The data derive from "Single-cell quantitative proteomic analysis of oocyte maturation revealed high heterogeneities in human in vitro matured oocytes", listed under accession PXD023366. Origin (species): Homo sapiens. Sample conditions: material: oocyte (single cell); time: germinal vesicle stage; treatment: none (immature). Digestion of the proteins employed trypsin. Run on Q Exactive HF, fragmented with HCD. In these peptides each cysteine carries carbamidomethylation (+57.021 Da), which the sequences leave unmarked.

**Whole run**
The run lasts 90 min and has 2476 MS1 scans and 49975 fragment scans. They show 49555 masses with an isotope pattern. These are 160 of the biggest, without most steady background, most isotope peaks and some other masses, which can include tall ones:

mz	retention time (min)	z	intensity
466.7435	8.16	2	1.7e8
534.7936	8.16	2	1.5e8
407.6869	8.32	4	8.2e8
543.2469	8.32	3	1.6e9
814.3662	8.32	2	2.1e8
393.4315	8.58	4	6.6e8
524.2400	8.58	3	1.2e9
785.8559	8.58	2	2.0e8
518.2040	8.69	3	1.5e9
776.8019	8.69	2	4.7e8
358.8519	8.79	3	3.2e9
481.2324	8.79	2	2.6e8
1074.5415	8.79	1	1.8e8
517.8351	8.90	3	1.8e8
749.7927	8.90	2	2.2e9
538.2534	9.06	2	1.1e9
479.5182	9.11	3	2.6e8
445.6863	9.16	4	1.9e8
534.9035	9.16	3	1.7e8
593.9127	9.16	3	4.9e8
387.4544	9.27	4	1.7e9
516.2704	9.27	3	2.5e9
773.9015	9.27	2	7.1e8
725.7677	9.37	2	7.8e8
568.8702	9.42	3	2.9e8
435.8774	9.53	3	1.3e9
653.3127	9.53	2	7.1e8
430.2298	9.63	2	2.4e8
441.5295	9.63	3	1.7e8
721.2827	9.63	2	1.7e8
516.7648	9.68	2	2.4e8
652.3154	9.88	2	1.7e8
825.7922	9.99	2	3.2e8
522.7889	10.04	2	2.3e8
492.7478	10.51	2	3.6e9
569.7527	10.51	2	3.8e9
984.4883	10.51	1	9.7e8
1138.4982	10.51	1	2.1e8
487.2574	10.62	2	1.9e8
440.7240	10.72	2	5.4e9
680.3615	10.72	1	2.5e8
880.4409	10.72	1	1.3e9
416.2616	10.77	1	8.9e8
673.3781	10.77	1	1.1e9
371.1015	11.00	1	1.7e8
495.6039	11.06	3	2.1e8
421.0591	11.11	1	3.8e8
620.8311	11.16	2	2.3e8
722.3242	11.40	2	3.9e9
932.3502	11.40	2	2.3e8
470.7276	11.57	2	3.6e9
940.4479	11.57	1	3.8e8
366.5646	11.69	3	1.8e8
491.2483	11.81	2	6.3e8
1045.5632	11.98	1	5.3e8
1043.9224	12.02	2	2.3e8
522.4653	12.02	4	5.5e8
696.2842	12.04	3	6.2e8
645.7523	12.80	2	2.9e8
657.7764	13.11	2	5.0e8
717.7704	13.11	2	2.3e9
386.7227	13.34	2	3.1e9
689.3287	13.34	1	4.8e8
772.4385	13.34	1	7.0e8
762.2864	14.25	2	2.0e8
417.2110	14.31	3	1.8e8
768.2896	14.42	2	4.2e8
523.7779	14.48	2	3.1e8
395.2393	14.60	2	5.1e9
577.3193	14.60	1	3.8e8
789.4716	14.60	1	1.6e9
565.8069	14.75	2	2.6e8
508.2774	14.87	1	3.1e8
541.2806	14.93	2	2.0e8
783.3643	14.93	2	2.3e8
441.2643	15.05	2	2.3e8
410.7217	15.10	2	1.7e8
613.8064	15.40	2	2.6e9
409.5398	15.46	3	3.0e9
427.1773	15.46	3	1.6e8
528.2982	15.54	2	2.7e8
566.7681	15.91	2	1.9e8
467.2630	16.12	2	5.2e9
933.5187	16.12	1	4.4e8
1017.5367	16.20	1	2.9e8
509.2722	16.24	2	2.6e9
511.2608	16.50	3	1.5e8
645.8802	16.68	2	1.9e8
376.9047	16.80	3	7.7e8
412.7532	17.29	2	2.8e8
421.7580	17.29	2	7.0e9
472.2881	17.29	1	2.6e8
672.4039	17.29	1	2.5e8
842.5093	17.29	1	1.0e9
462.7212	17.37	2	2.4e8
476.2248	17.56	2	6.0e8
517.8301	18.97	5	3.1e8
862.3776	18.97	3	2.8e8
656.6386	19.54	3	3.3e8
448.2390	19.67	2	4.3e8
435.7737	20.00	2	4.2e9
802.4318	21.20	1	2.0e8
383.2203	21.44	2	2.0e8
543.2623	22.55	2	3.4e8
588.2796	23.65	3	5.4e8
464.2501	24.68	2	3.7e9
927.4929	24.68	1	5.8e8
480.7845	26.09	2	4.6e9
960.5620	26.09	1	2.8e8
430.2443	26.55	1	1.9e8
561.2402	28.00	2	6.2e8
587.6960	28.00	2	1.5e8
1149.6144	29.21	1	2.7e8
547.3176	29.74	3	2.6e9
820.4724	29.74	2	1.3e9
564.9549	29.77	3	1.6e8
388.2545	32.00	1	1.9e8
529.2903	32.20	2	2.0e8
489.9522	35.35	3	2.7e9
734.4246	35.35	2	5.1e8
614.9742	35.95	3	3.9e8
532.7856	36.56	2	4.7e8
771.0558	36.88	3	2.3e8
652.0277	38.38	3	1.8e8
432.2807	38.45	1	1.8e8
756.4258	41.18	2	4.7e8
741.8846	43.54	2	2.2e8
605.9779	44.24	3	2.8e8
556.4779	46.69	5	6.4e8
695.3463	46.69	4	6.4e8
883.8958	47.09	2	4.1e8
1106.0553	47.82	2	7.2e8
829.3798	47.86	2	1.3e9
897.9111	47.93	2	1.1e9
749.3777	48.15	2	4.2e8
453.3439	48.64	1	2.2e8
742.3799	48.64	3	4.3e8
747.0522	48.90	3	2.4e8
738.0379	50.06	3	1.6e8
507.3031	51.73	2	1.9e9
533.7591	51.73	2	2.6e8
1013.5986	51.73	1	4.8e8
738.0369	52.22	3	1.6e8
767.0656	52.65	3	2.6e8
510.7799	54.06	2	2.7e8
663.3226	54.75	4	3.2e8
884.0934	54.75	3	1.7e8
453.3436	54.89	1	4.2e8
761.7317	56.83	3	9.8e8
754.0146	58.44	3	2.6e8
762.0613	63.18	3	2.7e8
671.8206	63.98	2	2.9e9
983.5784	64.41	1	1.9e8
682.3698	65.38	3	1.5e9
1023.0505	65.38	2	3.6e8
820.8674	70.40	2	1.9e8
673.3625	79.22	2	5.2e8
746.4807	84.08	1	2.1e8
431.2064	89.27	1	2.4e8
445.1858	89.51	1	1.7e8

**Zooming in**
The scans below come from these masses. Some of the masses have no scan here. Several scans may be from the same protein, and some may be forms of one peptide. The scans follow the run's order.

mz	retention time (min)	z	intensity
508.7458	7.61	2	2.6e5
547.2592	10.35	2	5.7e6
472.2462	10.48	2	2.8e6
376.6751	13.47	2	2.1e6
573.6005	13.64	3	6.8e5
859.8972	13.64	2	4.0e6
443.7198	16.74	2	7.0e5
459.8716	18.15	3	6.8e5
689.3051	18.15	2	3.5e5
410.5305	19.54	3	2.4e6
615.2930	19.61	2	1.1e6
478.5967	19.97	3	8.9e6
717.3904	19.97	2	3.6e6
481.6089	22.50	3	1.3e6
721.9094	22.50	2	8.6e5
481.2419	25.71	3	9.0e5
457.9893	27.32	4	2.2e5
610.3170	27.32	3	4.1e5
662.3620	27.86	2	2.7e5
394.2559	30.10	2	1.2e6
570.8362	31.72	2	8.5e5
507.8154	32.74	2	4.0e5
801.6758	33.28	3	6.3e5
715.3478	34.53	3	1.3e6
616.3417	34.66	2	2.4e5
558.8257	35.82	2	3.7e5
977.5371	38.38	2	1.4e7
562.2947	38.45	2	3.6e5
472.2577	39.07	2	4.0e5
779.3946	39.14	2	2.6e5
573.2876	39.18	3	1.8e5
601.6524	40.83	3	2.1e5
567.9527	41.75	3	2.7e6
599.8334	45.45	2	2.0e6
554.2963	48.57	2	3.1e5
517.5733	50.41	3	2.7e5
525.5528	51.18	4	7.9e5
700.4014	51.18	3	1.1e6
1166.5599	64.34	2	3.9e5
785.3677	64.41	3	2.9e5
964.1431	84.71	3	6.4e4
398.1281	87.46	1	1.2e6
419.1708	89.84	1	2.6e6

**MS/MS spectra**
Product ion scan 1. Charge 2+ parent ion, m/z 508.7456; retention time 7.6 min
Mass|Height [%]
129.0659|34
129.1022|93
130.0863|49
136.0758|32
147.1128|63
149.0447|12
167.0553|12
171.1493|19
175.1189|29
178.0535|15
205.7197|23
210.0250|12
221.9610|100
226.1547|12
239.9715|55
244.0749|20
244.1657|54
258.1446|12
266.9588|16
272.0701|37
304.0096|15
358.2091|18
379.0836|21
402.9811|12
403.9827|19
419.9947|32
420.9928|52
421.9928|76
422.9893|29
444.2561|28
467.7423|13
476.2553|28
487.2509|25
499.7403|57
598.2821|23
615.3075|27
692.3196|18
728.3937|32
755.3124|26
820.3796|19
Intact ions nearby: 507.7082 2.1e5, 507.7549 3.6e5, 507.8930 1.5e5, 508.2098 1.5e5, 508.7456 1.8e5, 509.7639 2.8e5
Peptide call: QCLQENPK
Confidence: 99%
Assignments:
129.1022,y1-H2O
130.0863,y1-NH3
147.1128,y1
226.1547,y2-H2O
244.1657,y2
272.0701,b2-NH3
358.2091,y3
487.2509,y4
499.7403,prec-H2O 2+
598.2821,y5-NH3
615.3075,y5
728.3937,y6
755.3124,b6-H2O

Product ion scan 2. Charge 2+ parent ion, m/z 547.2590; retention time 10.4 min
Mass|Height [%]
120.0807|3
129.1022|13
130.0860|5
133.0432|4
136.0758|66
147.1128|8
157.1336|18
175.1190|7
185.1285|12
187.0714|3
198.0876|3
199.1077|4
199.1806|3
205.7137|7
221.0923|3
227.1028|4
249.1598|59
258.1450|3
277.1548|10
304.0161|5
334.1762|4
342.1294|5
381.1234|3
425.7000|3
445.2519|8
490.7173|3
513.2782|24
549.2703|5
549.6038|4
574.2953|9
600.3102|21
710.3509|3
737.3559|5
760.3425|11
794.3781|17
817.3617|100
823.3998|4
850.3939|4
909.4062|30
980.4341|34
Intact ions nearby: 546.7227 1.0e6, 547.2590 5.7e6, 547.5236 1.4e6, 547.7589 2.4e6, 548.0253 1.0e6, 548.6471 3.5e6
Peptide call: LYGCSPSGPR
Confidence: 99%
Assignments:
133.0432,C(cam) immonium
136.0758,Y immonium
175.1190,y1
221.0923,internal YG
249.1598,a2
277.1548,b2
334.1762,b3
381.1234,internal YGC
490.7173,y9 2+
513.2782,y5
600.3102,y6
760.3425,y7
817.3617,y8
980.4341,y9

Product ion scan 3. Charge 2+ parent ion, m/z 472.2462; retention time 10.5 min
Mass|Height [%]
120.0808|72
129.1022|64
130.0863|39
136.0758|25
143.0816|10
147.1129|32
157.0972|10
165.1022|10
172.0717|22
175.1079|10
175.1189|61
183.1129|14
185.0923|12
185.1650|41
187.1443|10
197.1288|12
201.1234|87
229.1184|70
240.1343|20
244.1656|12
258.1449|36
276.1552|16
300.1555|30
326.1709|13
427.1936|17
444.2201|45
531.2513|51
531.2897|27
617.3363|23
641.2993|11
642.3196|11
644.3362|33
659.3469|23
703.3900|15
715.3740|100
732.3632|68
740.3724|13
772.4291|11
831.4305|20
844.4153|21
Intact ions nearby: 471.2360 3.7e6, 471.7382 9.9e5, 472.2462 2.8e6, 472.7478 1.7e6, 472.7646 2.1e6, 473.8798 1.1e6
Peptide call: VEALSPGDR
Confidence: 99%
Assignments:
157.0972,internal SP-CO
175.1189,y1
185.0923,internal SP
201.1234,a2
229.1184,b2
300.1555,b3
427.1936,y4-NH3
444.2201,y4
531.2513,y5
644.3362,y6
715.3740,y7
844.4153,y8

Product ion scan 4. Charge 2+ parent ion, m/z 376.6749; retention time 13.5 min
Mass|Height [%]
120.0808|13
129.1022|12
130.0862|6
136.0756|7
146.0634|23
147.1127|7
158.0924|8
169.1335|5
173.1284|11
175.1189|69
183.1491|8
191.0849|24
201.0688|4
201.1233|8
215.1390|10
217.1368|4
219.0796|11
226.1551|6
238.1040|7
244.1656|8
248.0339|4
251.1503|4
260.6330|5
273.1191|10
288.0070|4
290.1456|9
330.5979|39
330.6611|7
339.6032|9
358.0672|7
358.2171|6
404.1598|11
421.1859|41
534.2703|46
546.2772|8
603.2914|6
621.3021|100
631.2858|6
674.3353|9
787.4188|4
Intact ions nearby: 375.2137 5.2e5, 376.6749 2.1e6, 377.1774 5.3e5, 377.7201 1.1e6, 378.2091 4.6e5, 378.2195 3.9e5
Peptide call: MSANSSR
Confidence: 70%
Assignments:
158.0924,y1-NH3
175.1189,y1
191.0849,a2
201.0688,b2-H2O
219.0796,b2
273.1191,internal SAN
404.1598,b4

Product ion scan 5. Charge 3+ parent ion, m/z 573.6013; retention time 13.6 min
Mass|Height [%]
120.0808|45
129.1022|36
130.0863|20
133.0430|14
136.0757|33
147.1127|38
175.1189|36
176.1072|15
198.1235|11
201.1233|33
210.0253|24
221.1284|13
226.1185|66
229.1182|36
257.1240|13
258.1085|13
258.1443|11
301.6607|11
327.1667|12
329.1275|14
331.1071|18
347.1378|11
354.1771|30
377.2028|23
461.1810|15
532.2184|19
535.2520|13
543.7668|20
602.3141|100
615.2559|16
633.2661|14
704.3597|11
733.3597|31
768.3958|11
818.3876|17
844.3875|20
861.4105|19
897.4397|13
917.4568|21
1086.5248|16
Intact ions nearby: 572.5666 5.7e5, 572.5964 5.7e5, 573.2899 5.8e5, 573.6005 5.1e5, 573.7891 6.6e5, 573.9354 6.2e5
Peptide call: CSVNATPQQMPQTEK
Confidence: 99%
Assignments:
129.1022,y1-H2O
130.0863,y1-NH3
133.0430,a1
147.1127,y1
198.1235,internal PQ-CO
226.1185,internal PQ
257.1240,internal QQ
258.1443,y2-H2O
301.6607,y5 2+
327.1667,internal TPQ
329.1275,b3-H2O
347.1378,b3
354.1771,internal PQQ
377.2028,y3
461.1810,b4
532.2184,b5
535.2520,y9-NH3 2+
543.7668,y9 2+
602.3141,y5
615.2559,b6-H2O
633.2661,b6
733.3597,y6
844.3875,y7-NH3
861.4105,y7
1086.5248,y9

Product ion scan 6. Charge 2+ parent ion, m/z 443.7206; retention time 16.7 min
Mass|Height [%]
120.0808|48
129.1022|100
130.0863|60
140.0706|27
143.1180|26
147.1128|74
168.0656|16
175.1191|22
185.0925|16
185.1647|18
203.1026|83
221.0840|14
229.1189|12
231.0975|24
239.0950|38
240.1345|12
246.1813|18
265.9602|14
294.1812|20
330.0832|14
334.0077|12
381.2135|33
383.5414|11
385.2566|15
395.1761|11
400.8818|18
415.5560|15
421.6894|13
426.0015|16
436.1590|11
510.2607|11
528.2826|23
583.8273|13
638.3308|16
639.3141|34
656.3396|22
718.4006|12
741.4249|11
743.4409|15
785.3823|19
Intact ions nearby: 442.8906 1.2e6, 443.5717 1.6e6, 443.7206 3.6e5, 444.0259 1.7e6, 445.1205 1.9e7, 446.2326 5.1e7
Peptide call: TEQFSFK
Confidence: 99%
Assignments:
120.0808,F immonium
129.1022,y1-H2O
130.0863,y1-NH3
147.1128,y1
203.1026,a2
231.0975,b2
294.1812,y2
381.2135,y3
528.2826,y4
638.3308,y5-H2O
639.3141,y5-NH3
656.3396,y5
785.3823,y6

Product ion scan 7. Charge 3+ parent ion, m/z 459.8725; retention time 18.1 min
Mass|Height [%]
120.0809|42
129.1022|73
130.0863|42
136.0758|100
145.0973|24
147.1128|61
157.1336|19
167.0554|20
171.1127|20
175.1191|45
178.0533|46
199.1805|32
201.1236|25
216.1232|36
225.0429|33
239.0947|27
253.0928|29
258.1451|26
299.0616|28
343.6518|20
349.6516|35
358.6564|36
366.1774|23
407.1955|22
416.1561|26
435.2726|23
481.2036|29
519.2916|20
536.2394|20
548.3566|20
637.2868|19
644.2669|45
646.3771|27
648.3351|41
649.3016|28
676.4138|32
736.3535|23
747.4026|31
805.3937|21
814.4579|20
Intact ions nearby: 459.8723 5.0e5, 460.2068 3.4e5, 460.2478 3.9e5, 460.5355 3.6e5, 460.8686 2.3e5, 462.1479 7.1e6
Peptide call: YDHLDPTEMEK
Confidence: 99%
Assignments:
129.1022,y1-H2O
130.0863,y1-NH3
136.0758,Y immonium
147.1128,y1
258.1451,y2-H2O
366.1774,internal DHL
407.1955,y3
416.1561,b3
481.2036,internal DHLD
536.2394,y4
637.2868,y5
644.2669,b5

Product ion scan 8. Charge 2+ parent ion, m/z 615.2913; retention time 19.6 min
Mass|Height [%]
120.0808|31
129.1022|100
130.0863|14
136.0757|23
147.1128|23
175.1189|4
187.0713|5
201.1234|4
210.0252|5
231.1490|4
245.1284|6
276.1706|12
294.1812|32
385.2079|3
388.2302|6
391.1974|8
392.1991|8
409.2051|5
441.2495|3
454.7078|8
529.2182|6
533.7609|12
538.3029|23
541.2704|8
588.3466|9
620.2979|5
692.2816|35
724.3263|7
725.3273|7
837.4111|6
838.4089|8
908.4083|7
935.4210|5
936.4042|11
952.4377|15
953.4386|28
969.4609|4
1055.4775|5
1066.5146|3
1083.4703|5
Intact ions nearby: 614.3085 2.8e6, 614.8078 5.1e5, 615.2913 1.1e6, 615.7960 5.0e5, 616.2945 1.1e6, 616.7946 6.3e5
Peptide call: YPCRDPFFK
Confidence: 99%
Assignments:
120.0808,F immonium
129.1022,y1-H2O
130.0863,y1-NH3
136.0757,Y immonium
147.1128,y1
245.1284,internal PF
276.1706,y2-H2O
294.1812,y2
392.1991,internal PFF
441.2495,y3
529.2182,internal PCRD
533.7609,y8 2+
538.3029,y4
692.2816,b5
908.4083,a7
936.4042,b7
952.4377,y7-NH3
969.4609,y7
1055.4775,a8
1066.5146,y8
1083.4703,b8

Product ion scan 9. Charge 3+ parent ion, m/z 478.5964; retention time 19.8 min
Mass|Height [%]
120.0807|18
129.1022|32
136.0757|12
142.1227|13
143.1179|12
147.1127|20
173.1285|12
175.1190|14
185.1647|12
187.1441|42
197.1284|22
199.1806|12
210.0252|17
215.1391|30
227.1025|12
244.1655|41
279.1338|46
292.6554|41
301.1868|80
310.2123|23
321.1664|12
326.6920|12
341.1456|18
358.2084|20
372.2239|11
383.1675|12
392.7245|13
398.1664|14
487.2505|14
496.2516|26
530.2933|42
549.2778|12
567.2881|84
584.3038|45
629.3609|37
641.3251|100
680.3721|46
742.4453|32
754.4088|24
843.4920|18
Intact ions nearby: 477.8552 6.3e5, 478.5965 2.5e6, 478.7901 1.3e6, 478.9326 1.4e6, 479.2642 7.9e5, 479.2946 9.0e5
Peptide call: STHGLAILGPENPK
Confidence: 99%
Assignments:
129.1022,y1-H2O
147.1127,y1
227.1025,internal PE
244.1655,y2
292.6554,y5 2+
321.1664,y6 2+
341.1456,internal PEN
358.2084,y3
383.1675,b4
398.1664,internal GPEN
487.2505,y4
496.2516,b5
549.2778,b6-H2O
567.2881,b6
584.3038,y5
641.3251,y6
680.3721,b7
754.4088,y7
Probable second peptide in the scan: ITLVSAAPGK [z=2] - b2 215.1391, y3 301.1868, y4 372.2239, y6 530.2933, y7 629.3609, y8 742.4453, y9 843.4920

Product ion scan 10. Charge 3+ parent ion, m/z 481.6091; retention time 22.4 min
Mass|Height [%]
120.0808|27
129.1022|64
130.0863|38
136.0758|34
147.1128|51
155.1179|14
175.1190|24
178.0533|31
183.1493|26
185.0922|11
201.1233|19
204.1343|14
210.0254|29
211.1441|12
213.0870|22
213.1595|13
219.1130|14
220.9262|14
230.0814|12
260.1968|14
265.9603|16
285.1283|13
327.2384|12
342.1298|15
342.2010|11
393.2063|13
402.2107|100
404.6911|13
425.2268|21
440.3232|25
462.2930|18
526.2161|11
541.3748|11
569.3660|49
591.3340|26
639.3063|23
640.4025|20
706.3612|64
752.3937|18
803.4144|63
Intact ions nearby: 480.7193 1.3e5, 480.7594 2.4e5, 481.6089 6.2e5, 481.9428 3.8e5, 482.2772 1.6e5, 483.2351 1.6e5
Peptide call: KVVLEAPDETTLK
Confidence: 99%
Assignments:
129.1022,y1-H2O
130.0863,y1-NH3
147.1128,y1
155.1179,b3-H2O 2+
185.0922,internal PD-CO
211.1441,b2-NH3
213.0870,internal PD
213.1595,internal VL
260.1968,y2
327.2384,b3
342.1298,internal PDE
342.2010,internal VLE
393.2063,y7-H2O 2+
402.2107,y7 2+
440.3232,b4
462.2930,y4
541.3748,a5
569.3660,b5
591.3340,y5
640.4025,b6
706.3612,y6
803.4144,y7

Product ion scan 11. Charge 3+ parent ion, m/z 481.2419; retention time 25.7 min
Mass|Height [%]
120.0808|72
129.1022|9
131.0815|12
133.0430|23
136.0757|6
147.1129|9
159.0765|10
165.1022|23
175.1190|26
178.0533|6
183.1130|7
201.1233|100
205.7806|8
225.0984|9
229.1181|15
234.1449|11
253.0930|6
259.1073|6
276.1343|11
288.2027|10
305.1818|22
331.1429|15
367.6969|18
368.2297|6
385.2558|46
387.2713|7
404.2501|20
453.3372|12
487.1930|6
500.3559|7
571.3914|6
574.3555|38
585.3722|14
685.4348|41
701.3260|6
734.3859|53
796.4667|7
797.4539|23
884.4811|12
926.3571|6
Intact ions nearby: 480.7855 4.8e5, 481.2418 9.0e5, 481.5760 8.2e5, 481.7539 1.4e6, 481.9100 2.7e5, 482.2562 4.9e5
Peptide call: ASFDHSPDSLPLR
Confidence: 99%
Assignments:
120.0808,F immonium
131.0815,a2
159.0765,b2
175.1190,y1
288.2027,y2
368.2297,y3-NH3
385.2558,y3
487.1930,internal SFDH
585.3722,y5
797.4539,y7
884.4811,y8
926.3571,b9-H2O
Probable second peptide in the scan: FQNALLVR [z=2] - b2 276.1343, y3 387.2713, y4 500.3559, y5 571.3914, y6 685.4348

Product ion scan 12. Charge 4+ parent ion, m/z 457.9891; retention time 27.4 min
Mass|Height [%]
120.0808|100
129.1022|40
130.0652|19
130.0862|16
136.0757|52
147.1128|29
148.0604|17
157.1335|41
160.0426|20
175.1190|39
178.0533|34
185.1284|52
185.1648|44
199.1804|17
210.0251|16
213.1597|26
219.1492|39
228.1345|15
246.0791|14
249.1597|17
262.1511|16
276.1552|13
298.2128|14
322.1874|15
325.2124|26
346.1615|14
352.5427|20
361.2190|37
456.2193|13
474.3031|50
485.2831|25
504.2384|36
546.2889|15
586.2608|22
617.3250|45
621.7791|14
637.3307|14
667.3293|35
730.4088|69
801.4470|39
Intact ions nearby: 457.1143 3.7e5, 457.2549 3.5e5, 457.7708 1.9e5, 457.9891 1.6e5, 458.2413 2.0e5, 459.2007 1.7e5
Peptide call: AHHMHLSPMEAILVSR
Confidence: 99%
Assignments:
175.1190,y1
262.1511,y2
346.1615,b3
361.2190,y3
456.2193,b8 2+
474.3031,y4
586.2608,b10 2+
621.7791,b11 2+

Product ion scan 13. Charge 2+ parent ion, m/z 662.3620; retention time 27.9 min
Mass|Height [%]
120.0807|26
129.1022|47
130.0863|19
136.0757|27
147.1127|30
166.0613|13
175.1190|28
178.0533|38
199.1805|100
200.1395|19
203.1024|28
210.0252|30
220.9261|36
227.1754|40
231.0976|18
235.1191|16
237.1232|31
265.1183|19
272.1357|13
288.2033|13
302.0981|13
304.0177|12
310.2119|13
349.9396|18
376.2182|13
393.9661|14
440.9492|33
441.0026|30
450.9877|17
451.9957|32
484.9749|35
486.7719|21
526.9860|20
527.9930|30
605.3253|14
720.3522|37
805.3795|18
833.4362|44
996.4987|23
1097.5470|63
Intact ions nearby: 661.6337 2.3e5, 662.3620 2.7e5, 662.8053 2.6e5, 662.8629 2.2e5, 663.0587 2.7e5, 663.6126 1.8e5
Peptide call: LITYLDQTTQK
Confidence: 99%
Assignments:
129.1022,y1-H2O
130.0863,y1-NH3
136.0757,Y immonium
147.1127,y1
199.1805,a2
227.1754,b2
310.2119,b3-H2O
376.2182,y3
605.3253,y5
720.3522,y6
833.4362,y7
996.4987,y8
1097.5470,y9

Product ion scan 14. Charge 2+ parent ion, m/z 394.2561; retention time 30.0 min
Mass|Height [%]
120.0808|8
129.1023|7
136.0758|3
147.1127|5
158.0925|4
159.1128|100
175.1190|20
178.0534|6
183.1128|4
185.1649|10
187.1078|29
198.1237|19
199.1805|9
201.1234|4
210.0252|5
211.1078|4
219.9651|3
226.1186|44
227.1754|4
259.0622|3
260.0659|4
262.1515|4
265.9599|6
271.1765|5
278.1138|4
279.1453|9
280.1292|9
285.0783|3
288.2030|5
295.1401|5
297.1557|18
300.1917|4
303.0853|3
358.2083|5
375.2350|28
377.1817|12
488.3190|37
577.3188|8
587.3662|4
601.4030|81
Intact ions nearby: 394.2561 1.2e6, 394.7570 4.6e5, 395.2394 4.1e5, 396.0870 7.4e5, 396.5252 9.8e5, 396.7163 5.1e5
Peptide call: SVLLSLR
Confidence: 99%
Assignments:
158.0925,y1-NH3
159.1128,a2
175.1190,y1
183.1128,internal LS-H2O
187.1078,b2
199.1805,internal LL-CO
201.1234,internal LS
227.1754,internal LL
271.1765,y2-NH3
288.2030,y2
300.1917,b3
358.2083,y3-NH3
375.2350,y3
488.3190,y4
601.4030,y5

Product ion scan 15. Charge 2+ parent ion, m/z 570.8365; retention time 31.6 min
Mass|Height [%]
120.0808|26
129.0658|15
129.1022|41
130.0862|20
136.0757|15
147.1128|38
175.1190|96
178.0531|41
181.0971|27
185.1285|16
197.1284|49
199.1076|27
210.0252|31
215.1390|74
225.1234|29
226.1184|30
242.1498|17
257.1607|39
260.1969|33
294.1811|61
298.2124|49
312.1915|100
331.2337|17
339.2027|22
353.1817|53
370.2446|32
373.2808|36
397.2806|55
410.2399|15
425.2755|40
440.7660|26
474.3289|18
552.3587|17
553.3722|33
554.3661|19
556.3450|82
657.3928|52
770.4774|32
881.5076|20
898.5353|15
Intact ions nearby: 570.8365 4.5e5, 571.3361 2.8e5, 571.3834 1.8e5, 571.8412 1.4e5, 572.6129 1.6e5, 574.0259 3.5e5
Peptide call: EIQLTPQIAK
Confidence: 98%
Assignments:
129.1022,y1-H2O
130.0862,y1-NH3
147.1128,y1
215.1390,a2
225.1234,b2-H2O
294.1811,internal LTP-H2O
312.1915,internal LTP
331.2337,y3
339.2027,internal PQI
353.1817,b3-H2O
410.2399,internal PQIA
440.7660,y8-H2O 2+
556.3450,y5
657.3928,y6
770.4774,y7
881.5076,y8-NH3
898.5353,y8

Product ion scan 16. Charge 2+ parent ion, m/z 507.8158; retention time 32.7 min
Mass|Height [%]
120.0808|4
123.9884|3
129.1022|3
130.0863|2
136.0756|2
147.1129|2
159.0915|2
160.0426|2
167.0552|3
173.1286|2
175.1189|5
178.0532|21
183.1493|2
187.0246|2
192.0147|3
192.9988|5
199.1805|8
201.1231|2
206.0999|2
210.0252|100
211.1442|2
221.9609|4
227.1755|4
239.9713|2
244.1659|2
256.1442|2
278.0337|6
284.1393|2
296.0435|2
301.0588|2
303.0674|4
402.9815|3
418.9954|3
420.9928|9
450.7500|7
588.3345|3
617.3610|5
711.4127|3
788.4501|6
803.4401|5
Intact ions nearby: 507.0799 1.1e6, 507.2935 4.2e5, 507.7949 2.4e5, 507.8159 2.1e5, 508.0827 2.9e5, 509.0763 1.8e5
Peptide call: ILSIAAEVAK
Confidence: 90%
Assignments:
129.1022,y1-H2O
130.0863,y1-NH3
147.1129,y1
199.1805,a2
201.1231,y2-NH3
227.1755,b2
588.3345,y6
788.4501,y8

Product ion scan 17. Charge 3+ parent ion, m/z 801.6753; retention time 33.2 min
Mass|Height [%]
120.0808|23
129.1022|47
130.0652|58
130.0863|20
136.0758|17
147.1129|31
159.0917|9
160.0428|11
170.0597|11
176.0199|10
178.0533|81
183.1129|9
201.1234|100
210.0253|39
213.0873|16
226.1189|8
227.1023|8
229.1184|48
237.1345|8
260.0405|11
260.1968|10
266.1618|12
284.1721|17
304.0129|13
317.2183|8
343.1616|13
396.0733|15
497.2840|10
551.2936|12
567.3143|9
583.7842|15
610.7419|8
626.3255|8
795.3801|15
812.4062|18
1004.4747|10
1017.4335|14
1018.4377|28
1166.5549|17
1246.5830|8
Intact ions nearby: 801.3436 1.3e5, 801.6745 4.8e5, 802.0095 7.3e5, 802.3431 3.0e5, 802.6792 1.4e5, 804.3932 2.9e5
Peptide call: DLNPDIGTDKDPEQWENVHK + an iron(III) ion in place of three protons (+52.911 Da) (site open)
Confidence: 40%
Assignments:
129.1022,y1-H2O
130.0863,y1-NH3
147.1129,y1
159.0917,W immonium
266.1618,y2-H2O
284.1721,y2
343.1616,internal ENV
396.0733,b3
497.2840,y4
583.7842,y9 2+
626.3255,y5
795.3801,y6-NH3
812.4062,y6
1004.4747,y17 2+
1166.5549,y9

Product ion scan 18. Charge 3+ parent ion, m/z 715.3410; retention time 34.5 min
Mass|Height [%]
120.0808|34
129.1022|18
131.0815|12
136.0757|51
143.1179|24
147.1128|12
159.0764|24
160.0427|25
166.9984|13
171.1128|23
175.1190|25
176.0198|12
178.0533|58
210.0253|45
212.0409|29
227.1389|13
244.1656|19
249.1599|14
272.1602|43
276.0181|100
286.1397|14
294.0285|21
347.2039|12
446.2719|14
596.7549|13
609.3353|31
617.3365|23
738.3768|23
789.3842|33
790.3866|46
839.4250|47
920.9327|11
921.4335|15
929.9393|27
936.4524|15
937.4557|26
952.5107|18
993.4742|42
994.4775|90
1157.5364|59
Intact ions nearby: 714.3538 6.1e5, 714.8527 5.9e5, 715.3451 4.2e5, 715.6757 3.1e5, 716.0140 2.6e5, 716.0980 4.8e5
Peptide call: VADPDHDHTGFLTEYVATR
Confidence: 99%
Assignments:
120.0808,F immonium
136.0757,Y immonium
143.1179,a2
171.1128,b2
175.1190,y1
286.1397,b3
347.2039,y3
446.2719,y4
596.7549,b11 2+
609.3353,y5
738.3768,y6
839.4250,y7
920.9327,y16-H2O 2+
921.4335,y16-NH3 2+
929.9393,y16 2+
952.5107,y8
Probable second peptide in the scan: SAIYGFGDQSNLR [z=2] - b2 159.0764, b3 272.1602, y5 617.3365, y7 789.3842, y8 936.4524, y9 993.4742

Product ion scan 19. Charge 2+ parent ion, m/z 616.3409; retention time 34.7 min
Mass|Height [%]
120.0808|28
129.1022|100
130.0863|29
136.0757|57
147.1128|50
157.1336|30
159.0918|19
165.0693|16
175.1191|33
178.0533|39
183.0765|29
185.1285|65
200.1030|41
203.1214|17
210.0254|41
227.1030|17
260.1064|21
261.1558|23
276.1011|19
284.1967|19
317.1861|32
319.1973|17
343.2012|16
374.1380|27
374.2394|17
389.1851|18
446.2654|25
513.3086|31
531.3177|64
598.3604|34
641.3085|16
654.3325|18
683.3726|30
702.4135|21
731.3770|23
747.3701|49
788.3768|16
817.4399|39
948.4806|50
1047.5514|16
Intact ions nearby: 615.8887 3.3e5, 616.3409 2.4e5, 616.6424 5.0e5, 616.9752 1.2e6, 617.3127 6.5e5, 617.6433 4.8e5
Peptide call: LAVMDGNVITAK
Confidence: 99%
Assignments:
129.1022,y1-H2O
130.0863,y1-NH3
147.1128,y1
157.1336,a2
185.1285,b2
284.1967,b3
319.1973,y3
343.2012,y7-NH3 2+
702.4135,y7
817.4399,y8
948.4806,y9
1047.5514,y10

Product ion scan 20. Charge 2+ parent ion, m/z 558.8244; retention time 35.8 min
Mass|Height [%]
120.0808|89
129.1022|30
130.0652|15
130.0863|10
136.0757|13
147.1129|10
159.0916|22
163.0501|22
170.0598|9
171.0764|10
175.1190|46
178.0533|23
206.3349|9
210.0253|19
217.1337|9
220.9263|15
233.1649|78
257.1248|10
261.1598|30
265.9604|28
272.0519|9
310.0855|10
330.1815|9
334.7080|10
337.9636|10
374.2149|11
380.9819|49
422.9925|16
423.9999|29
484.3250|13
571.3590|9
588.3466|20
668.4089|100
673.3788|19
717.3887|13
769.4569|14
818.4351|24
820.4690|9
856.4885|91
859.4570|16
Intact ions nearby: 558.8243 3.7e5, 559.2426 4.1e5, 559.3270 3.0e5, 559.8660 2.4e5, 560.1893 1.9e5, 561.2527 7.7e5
Peptide call: LFSTPSPVIR
Confidence: 99%
Assignments:
120.0808,F immonium
175.1190,y1
233.1649,a2
261.1598,b2
330.1815,b3-H2O
334.7080,y6 2+
484.3250,y4
571.3590,y5
668.4089,y6
769.4569,y7
856.4885,y8

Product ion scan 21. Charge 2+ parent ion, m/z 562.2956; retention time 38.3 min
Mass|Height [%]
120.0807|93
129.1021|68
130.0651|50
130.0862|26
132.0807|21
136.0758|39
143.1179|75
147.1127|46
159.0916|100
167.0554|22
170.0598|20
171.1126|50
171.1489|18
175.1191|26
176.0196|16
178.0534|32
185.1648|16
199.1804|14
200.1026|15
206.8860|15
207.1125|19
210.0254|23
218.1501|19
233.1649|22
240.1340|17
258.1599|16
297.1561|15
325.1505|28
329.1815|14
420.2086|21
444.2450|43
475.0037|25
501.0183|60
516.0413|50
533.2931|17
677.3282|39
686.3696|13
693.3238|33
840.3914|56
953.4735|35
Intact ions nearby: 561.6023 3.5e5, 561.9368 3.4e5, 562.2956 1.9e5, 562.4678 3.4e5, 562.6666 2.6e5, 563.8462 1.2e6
Peptide call: AVIFCLSADK
Confidence: 99%
Assignments:
120.0807,F immonium
129.1021,y1-H2O
130.0862,y1-NH3
143.1179,a2
147.1127,y1
171.1126,b2
420.2086,y4
533.2931,y5
686.3696,b6-H2O
693.3238,y6
840.3914,y7
953.4735,y8

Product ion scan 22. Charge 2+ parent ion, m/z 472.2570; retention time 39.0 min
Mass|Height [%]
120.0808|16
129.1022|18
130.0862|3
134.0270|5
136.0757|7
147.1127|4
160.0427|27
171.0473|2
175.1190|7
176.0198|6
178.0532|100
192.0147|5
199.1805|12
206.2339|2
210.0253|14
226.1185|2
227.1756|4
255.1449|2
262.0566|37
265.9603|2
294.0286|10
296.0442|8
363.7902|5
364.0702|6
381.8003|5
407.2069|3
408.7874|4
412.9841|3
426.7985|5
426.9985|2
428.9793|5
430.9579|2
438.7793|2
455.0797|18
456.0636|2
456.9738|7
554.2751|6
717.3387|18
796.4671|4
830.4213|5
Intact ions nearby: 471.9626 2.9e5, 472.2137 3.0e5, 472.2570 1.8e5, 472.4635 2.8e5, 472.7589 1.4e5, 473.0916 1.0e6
Peptide call: ILYFMTR
Confidence: 99%
Assignments:
120.0808,F immonium
136.0757,Y immonium
175.1190,y1
199.1805,a2
227.1756,b2
407.2069,y3
554.2751,y4
717.3387,y5
830.4213,y6

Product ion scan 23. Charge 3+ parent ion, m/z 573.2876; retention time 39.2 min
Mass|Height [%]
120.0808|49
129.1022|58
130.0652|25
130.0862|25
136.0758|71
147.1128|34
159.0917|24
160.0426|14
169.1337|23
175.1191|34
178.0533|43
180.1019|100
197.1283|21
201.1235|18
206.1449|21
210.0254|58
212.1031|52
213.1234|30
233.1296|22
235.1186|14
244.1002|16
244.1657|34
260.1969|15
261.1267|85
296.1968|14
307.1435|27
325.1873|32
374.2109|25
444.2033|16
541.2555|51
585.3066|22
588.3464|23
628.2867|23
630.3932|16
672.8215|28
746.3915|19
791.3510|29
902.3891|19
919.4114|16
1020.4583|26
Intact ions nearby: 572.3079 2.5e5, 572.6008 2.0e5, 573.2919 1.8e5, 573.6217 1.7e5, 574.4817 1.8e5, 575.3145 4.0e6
Peptide call: LM[Oxidation]IPNITQYSPHCK
Confidence: 99%
Assignments:
129.1022,y1-H2O
130.0862,y1-NH3
136.0758,Y immonium
147.1128,y1
197.1283,b2-CH4SO
212.1031,internal PN
233.1296,a2
235.1186,internal PH
261.1267,b2
307.1435,y2
325.1873,internal IPN
374.2109,b3
444.2033,y3
541.2555,y4
585.3066,b5
628.2867,y5
672.8215,y11 2+
791.3510,y6
902.3891,y7-NH3
919.4114,y7
1020.4583,y8

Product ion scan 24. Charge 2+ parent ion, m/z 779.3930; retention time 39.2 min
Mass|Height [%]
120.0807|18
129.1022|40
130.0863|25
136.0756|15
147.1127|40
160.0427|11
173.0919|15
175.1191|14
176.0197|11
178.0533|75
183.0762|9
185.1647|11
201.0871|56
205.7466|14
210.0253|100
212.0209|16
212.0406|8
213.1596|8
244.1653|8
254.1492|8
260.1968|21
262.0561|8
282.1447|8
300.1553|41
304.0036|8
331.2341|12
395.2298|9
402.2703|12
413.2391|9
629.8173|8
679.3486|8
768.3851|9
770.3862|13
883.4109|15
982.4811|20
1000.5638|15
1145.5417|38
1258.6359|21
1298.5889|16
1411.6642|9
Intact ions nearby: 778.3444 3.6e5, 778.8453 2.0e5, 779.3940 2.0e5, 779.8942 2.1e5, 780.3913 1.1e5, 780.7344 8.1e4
Peptide call: EAVLYVDSQEAALK + a sodium ion in place of a proton (+21.982 Da) (site open)
Confidence: 90%
Assignments:
129.1022,y1-H2O
130.0863,y1-NH3
136.0756,Y immonium
147.1127,y1
173.0919,a2
183.0762,b2-H2O
185.1647,internal VL-CO
201.0871,b2
213.1596,internal VL
260.1968,y2
282.1447,b3-H2O
300.1553,b3
331.2341,y3
395.2298,b4-H2O
402.2703,y4
413.2391,b4
629.8173,y11 2+
679.3486,y12 2+
770.3862,prec-H2O 2+
883.4109,y8
982.4811,y9
1145.5417,y10
1258.6359,y11
1298.5889,b12
1411.6642,b13

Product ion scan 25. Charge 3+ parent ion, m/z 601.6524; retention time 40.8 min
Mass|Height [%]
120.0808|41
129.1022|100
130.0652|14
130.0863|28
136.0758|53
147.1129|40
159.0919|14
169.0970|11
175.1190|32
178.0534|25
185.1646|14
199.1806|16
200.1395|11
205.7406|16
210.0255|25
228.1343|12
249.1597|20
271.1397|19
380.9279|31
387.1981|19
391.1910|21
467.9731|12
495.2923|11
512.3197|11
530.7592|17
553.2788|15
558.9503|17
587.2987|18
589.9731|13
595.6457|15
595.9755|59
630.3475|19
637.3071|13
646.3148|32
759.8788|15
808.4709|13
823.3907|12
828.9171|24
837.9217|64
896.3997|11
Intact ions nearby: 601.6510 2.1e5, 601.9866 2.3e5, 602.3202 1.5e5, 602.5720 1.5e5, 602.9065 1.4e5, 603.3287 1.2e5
Peptide call: KGVNLPGAAVDLPAVSEK with a potassium ion in place of a proton (+37.956 Da); the site is not settled
Confidence: 40%
Assignments:
129.1022,y1-H2O
130.0652,y2-NH3 2+
130.0863,y1-NH3
147.1129,y1
169.0970,b2-NH3
200.1395,internal NL-CO
228.1343,internal NL
271.1397,internal GVN
495.2923,b5-NH3
512.3197,b5
530.7592,b11 2+
558.9503,y17 3+
587.2987,b12 2+
595.6457,prec-H2O 3+
595.9755,prec-NH3 3+
630.3475,y6
637.3071,y13-H2O 2+
646.3148,y13 2+
759.8788,y15 2+
808.4709,b9
828.9171,b17 2+
837.9217,y17 2+
896.3997,y8

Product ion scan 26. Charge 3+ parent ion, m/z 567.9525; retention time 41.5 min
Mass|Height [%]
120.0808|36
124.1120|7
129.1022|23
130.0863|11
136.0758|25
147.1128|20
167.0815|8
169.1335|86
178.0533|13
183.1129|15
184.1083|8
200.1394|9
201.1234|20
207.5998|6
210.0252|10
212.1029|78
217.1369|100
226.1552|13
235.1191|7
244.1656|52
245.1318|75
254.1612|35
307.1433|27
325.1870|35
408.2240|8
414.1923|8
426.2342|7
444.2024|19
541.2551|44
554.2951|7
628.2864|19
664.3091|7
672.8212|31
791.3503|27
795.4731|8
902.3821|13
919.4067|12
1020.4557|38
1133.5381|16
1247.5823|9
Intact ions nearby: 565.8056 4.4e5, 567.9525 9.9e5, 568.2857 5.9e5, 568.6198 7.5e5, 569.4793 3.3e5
Relative to scan 23, this peptide measures about 16.01 Da lighter. Shared peaks include that scan's y2, y3, y4, y5, y6, y7, y8 and y11 2+.
Peptide call: LMIPNITQYSPHCK
Confidence: 99%
Assignments:
129.1022,y1-H2O
130.0863,y1-NH3
136.0758,Y immonium
147.1128,y1
184.1083,internal PN-CO
212.1029,internal PN
217.1369,a2
235.1191,internal PH
245.1318,b2
307.1433,y2
325.1870,internal IPN
426.2342,internal PNIT
444.2024,y3
541.2551,y4
554.2951,internal PNITQ
628.2864,y5
664.3091,y11-NH3 2+
672.8212,y11 2+
791.3503,y6
902.3821,y7-NH3
919.4067,y7
1020.4557,y8
1133.5381,y9
1247.5823,y10

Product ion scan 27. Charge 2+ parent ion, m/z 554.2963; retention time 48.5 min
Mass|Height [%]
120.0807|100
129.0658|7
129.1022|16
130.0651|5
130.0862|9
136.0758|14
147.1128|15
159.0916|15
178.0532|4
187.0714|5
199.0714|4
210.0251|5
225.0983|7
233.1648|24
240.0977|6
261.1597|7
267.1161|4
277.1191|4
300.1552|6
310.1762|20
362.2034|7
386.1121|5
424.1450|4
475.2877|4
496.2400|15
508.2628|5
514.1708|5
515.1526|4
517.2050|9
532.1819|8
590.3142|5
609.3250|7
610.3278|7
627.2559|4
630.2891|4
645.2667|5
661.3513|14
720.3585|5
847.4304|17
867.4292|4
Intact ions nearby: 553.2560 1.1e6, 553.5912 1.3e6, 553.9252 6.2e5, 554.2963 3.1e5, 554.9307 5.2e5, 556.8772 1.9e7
Peptide call: LFWADLSQK
Confidence: 99%
Assignments:
120.0807,F immonium
129.1022,y1-H2O
130.0862,y1-NH3
147.1128,y1
159.0916,W immonium
187.0714,internal AD
233.1648,a2
261.1597,b2
300.1552,internal ADL
362.2034,y3
475.2877,y4
590.3142,y5
661.3513,y6
847.4304,y7
Probable second peptide in the scan: QNCELFEQLGEYK [z=3] - y2 310.1762, y4 496.2400, b4 532.1819, y5 609.3250, b5 645.2667

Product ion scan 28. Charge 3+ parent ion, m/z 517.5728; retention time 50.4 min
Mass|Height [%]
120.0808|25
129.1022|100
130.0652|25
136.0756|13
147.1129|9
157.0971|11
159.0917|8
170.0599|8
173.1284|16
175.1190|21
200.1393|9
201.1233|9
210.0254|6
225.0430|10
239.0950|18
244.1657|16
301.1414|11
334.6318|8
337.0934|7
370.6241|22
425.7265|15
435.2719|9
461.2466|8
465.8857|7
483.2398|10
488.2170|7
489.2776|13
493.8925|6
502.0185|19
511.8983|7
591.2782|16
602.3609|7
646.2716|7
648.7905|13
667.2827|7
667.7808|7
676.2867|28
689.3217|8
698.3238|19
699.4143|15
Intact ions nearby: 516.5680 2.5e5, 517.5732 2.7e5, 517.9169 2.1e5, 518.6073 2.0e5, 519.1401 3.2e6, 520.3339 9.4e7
Peptide call: unassigned

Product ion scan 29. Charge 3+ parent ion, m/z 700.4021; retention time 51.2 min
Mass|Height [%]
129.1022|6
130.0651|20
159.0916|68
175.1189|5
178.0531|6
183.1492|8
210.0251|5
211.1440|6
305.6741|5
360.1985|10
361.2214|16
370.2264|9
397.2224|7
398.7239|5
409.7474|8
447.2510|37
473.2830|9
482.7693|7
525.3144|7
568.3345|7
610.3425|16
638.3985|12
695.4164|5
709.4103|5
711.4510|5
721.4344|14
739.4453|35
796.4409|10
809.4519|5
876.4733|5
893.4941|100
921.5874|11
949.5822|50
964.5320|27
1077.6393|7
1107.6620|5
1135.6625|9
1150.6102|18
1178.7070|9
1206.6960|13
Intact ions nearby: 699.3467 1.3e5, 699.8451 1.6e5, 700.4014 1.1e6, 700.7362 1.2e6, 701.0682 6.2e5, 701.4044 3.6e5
Peptide call: RGLPTITPLWAPSVHIGQR
Confidence: 99%
Assignments:
159.0916,W immonium
175.1189,y1
183.1492,internal LP-CO
211.1440,internal LP
305.6741,y5 2+
360.1985,y3
361.2214,b7-H2O 2+
370.2264,b7 2+
397.2224,internal PLW
398.7239,y7 2+
409.7474,b8-H2O 2+
447.2510,y8 2+
473.2830,y4
482.7693,y9 2+
525.3144,b5
568.3345,b10 2+
610.3425,y5
638.3985,b6
709.4103,y6
711.4510,a7
721.4344,b7-H2O
739.4453,b7
796.4409,y7
876.4733,y8-NH3
893.4941,y8
921.5874,a9
949.5822,b9
964.5320,y9
1107.6620,a10
1135.6625,b10
1150.6102,y10
1178.7070,a11
1206.6960,b11

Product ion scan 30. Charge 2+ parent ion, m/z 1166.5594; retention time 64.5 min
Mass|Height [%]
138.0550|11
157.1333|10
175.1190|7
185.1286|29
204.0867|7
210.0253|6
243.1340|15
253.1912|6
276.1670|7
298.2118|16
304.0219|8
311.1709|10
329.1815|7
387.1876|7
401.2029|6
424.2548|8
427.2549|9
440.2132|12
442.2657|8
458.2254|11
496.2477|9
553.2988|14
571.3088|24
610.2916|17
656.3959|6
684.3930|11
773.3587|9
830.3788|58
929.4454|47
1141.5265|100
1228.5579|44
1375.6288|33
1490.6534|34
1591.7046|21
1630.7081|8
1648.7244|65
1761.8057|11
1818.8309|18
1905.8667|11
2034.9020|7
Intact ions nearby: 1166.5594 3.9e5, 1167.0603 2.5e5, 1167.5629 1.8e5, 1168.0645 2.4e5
Peptide call: ALIESGLGTDFSPDVGYNGYTR
Confidence: 99%
Assignments:
157.1333,a2
175.1190,y1
185.1286,b2
243.1340,internal IE
276.1670,y2
298.2118,b3
329.1815,internal GLGT
387.1876,internal IESG
427.2549,b4
496.2477,y4
553.2988,b6-H2O
571.3088,b6
610.2916,y5
656.3959,a7
684.3930,b7
773.3587,y6
830.3788,y7
929.4454,y8
1141.5265,y10
1228.5579,y11
1375.6288,y12
1490.6534,y13
1591.7046,y14
1630.7081,y15-H2O
1648.7244,y15
1761.8057,y16
1818.8309,y17
1905.8667,y18
2034.9020,y19

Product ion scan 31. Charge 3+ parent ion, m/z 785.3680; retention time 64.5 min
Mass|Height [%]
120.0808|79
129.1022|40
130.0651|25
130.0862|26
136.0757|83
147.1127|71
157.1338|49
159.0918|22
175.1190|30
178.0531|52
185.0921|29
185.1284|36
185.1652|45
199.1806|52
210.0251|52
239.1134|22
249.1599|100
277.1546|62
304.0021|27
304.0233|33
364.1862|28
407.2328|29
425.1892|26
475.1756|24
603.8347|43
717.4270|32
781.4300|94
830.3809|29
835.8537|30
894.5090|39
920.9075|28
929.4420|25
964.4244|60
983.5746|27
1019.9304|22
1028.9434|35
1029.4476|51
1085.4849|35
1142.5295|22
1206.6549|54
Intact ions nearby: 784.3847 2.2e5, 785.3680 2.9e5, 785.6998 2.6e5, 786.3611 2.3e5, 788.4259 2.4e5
Peptide call: ALIESGLGTDFSPDVGYNGYTR with a sodium ion in place of a proton (+21.982 Da) (unlocalised)
Confidence: 40%
Assignments:
120.0808,F immonium
136.0757,Y immonium
157.1338,a2
175.1190,y1
185.1284,b2
830.3809,y7
835.8537,y15 2+
920.9075,y17 2+
929.4420,y8
964.4244,y18 2+
1019.9304,y19-H2O 2+
1028.9434,y19 2+
1029.4476,y19 2+ isotope
1085.4849,y20 2+

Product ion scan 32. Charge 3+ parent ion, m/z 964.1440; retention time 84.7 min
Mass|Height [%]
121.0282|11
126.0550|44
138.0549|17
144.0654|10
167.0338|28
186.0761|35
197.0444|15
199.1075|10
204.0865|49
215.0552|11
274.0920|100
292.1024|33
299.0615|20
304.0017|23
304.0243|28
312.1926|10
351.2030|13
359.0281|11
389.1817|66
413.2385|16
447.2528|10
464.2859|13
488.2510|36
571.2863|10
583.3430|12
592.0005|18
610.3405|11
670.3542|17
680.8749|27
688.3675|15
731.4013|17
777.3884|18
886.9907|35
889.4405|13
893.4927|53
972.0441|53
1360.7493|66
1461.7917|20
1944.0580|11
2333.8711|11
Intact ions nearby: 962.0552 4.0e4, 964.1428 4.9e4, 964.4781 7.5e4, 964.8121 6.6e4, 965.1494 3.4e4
Peptide call: unknown

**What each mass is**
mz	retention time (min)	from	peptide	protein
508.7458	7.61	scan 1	QCLQENPK	PITRM1
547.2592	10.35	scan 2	LYGCSPSGPR	ASTL
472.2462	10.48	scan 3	VEALSPGDR	PITRM1
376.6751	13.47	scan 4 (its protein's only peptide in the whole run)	MSANSSR (uncertain)	POPDC2, if the peptide is right (rests on one peptide)
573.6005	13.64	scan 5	CSVNATPQQMPQTEK	PITRM1
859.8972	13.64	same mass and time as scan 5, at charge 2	CSVNATPQQMPQTEK	PITRM1
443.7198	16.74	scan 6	TEQFSFK	CRYM
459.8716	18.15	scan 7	YDHLDPTEMEK	HSPA4L
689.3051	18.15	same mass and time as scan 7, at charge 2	YDHLDPTEMEK	HSPA4L
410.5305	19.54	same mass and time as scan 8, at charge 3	YPCRDPFFK	PITRM1
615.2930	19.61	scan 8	YPCRDPFFK	PITRM1
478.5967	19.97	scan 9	STHGLAILGPENPK	PITRM1
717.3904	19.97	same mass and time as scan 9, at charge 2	STHGLAILGPENPK	PITRM1
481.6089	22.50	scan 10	KVVLEAPDETTLK	PTRHD1
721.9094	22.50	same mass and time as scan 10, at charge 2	KVVLEAPDETTLK	PTRHD1
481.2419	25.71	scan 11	ASFDHSPDSLPLR	KDM1B
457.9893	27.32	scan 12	AHHMHLSPMEAILVSR	MAP7D2
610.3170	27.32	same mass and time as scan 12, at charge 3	AHHMHLSPMEAILVSR	MAP7D2
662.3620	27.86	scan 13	LITYLDQTTQK	CUL4B
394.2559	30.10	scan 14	SVLLSLR	WFS1 (or a close relative)
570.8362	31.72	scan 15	EIQLTPQIAK	KDM1B
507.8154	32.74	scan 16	ILSIAAEVAK	IQCB1
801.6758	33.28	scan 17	DLNPDIGTDKDPEQWENVHK with an iron(III) ion in place of three protons (+52.911 Da); the site is not settled (only a guess)	LDHAL6A, if the peptide is right
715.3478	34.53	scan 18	VADPDHDHTGFLTEYVATR	MAPK1
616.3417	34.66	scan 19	LAVMDGNVITAK	CRYM
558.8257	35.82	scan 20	LFSTPSPVIR	IQCB1
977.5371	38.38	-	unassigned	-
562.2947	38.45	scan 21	AVIFCLSADK	DSTN
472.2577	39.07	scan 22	ILYFMTR	KDM1B
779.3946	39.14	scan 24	EAVLYVDSQEAALK with a sodium ion in place of a proton (+21.982 Da) (unlocalised)	CRYM
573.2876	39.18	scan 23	LM[Oxidation]IPNITQYSPHCK	LDHAL6A
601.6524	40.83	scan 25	KGVNLPGAAVDLPAVSEK + a potassium ion in place of a proton (+37.956 Da) (site open) (only a guess)	PKM, if the peptide is right
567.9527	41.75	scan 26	LMIPNITQYSPHCK	LDHAL6A
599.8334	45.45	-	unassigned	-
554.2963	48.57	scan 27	LFWADLSQK	VLDLR
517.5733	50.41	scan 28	unassigned	-
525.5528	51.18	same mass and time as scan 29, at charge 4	RGLPTITPLWAPSVHIGQR	ASTL
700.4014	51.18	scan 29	RGLPTITPLWAPSVHIGQR	ASTL
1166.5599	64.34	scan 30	ALIESGLGTDFSPDVGYNGYTR	PITRM1
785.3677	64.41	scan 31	ALIESGLGTDFSPDVGYNGYTR and a sodium ion in place of a proton (+21.982 Da), position not fixed by the fragments (only a guess)	PITRM1, if the peptide is right
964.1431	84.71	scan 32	unassigned	-
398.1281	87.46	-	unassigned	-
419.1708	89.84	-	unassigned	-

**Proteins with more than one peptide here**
- Scans 1, 3, 5, 8, 9 and 30: 6 peptides of Presequence protease, mitochondrial (PITRM1, Q5JRX3). These scans cover residues 117-125, 364-385, 476-483, 526-534, 780-794 and 1014-1027 of its 1037 residues. Scan 31 may belong here too.
- Scans 2 and 29: 2 peptides of Astacin-like metalloendopeptidase (ASTL, Q6HA08). These scans cover residues 246-264 and 278-287 of its 431 residues.
- Scans 6, 19 and 24: 3 peptides of Ketimine reductase mu-crystallin (CRYM, Q14894). These scans cover residues 107-118, 156-162 and 243-256 of its 314 residues.
- Scans 11, 15 and 22: 3 peptides of Lysine-specific histone demethylase 2 (KDM1B, Q8NB78). These scans cover residues 12-24, 156-165 and 352-358 of its 822 residues.
- Scans 16 and 20: 2 peptides of IQ calmodulin-binding motif-containing protein 1 (IQCB1, Q15051). These scans cover residues 10-19 and 218-227 of its 598 residues.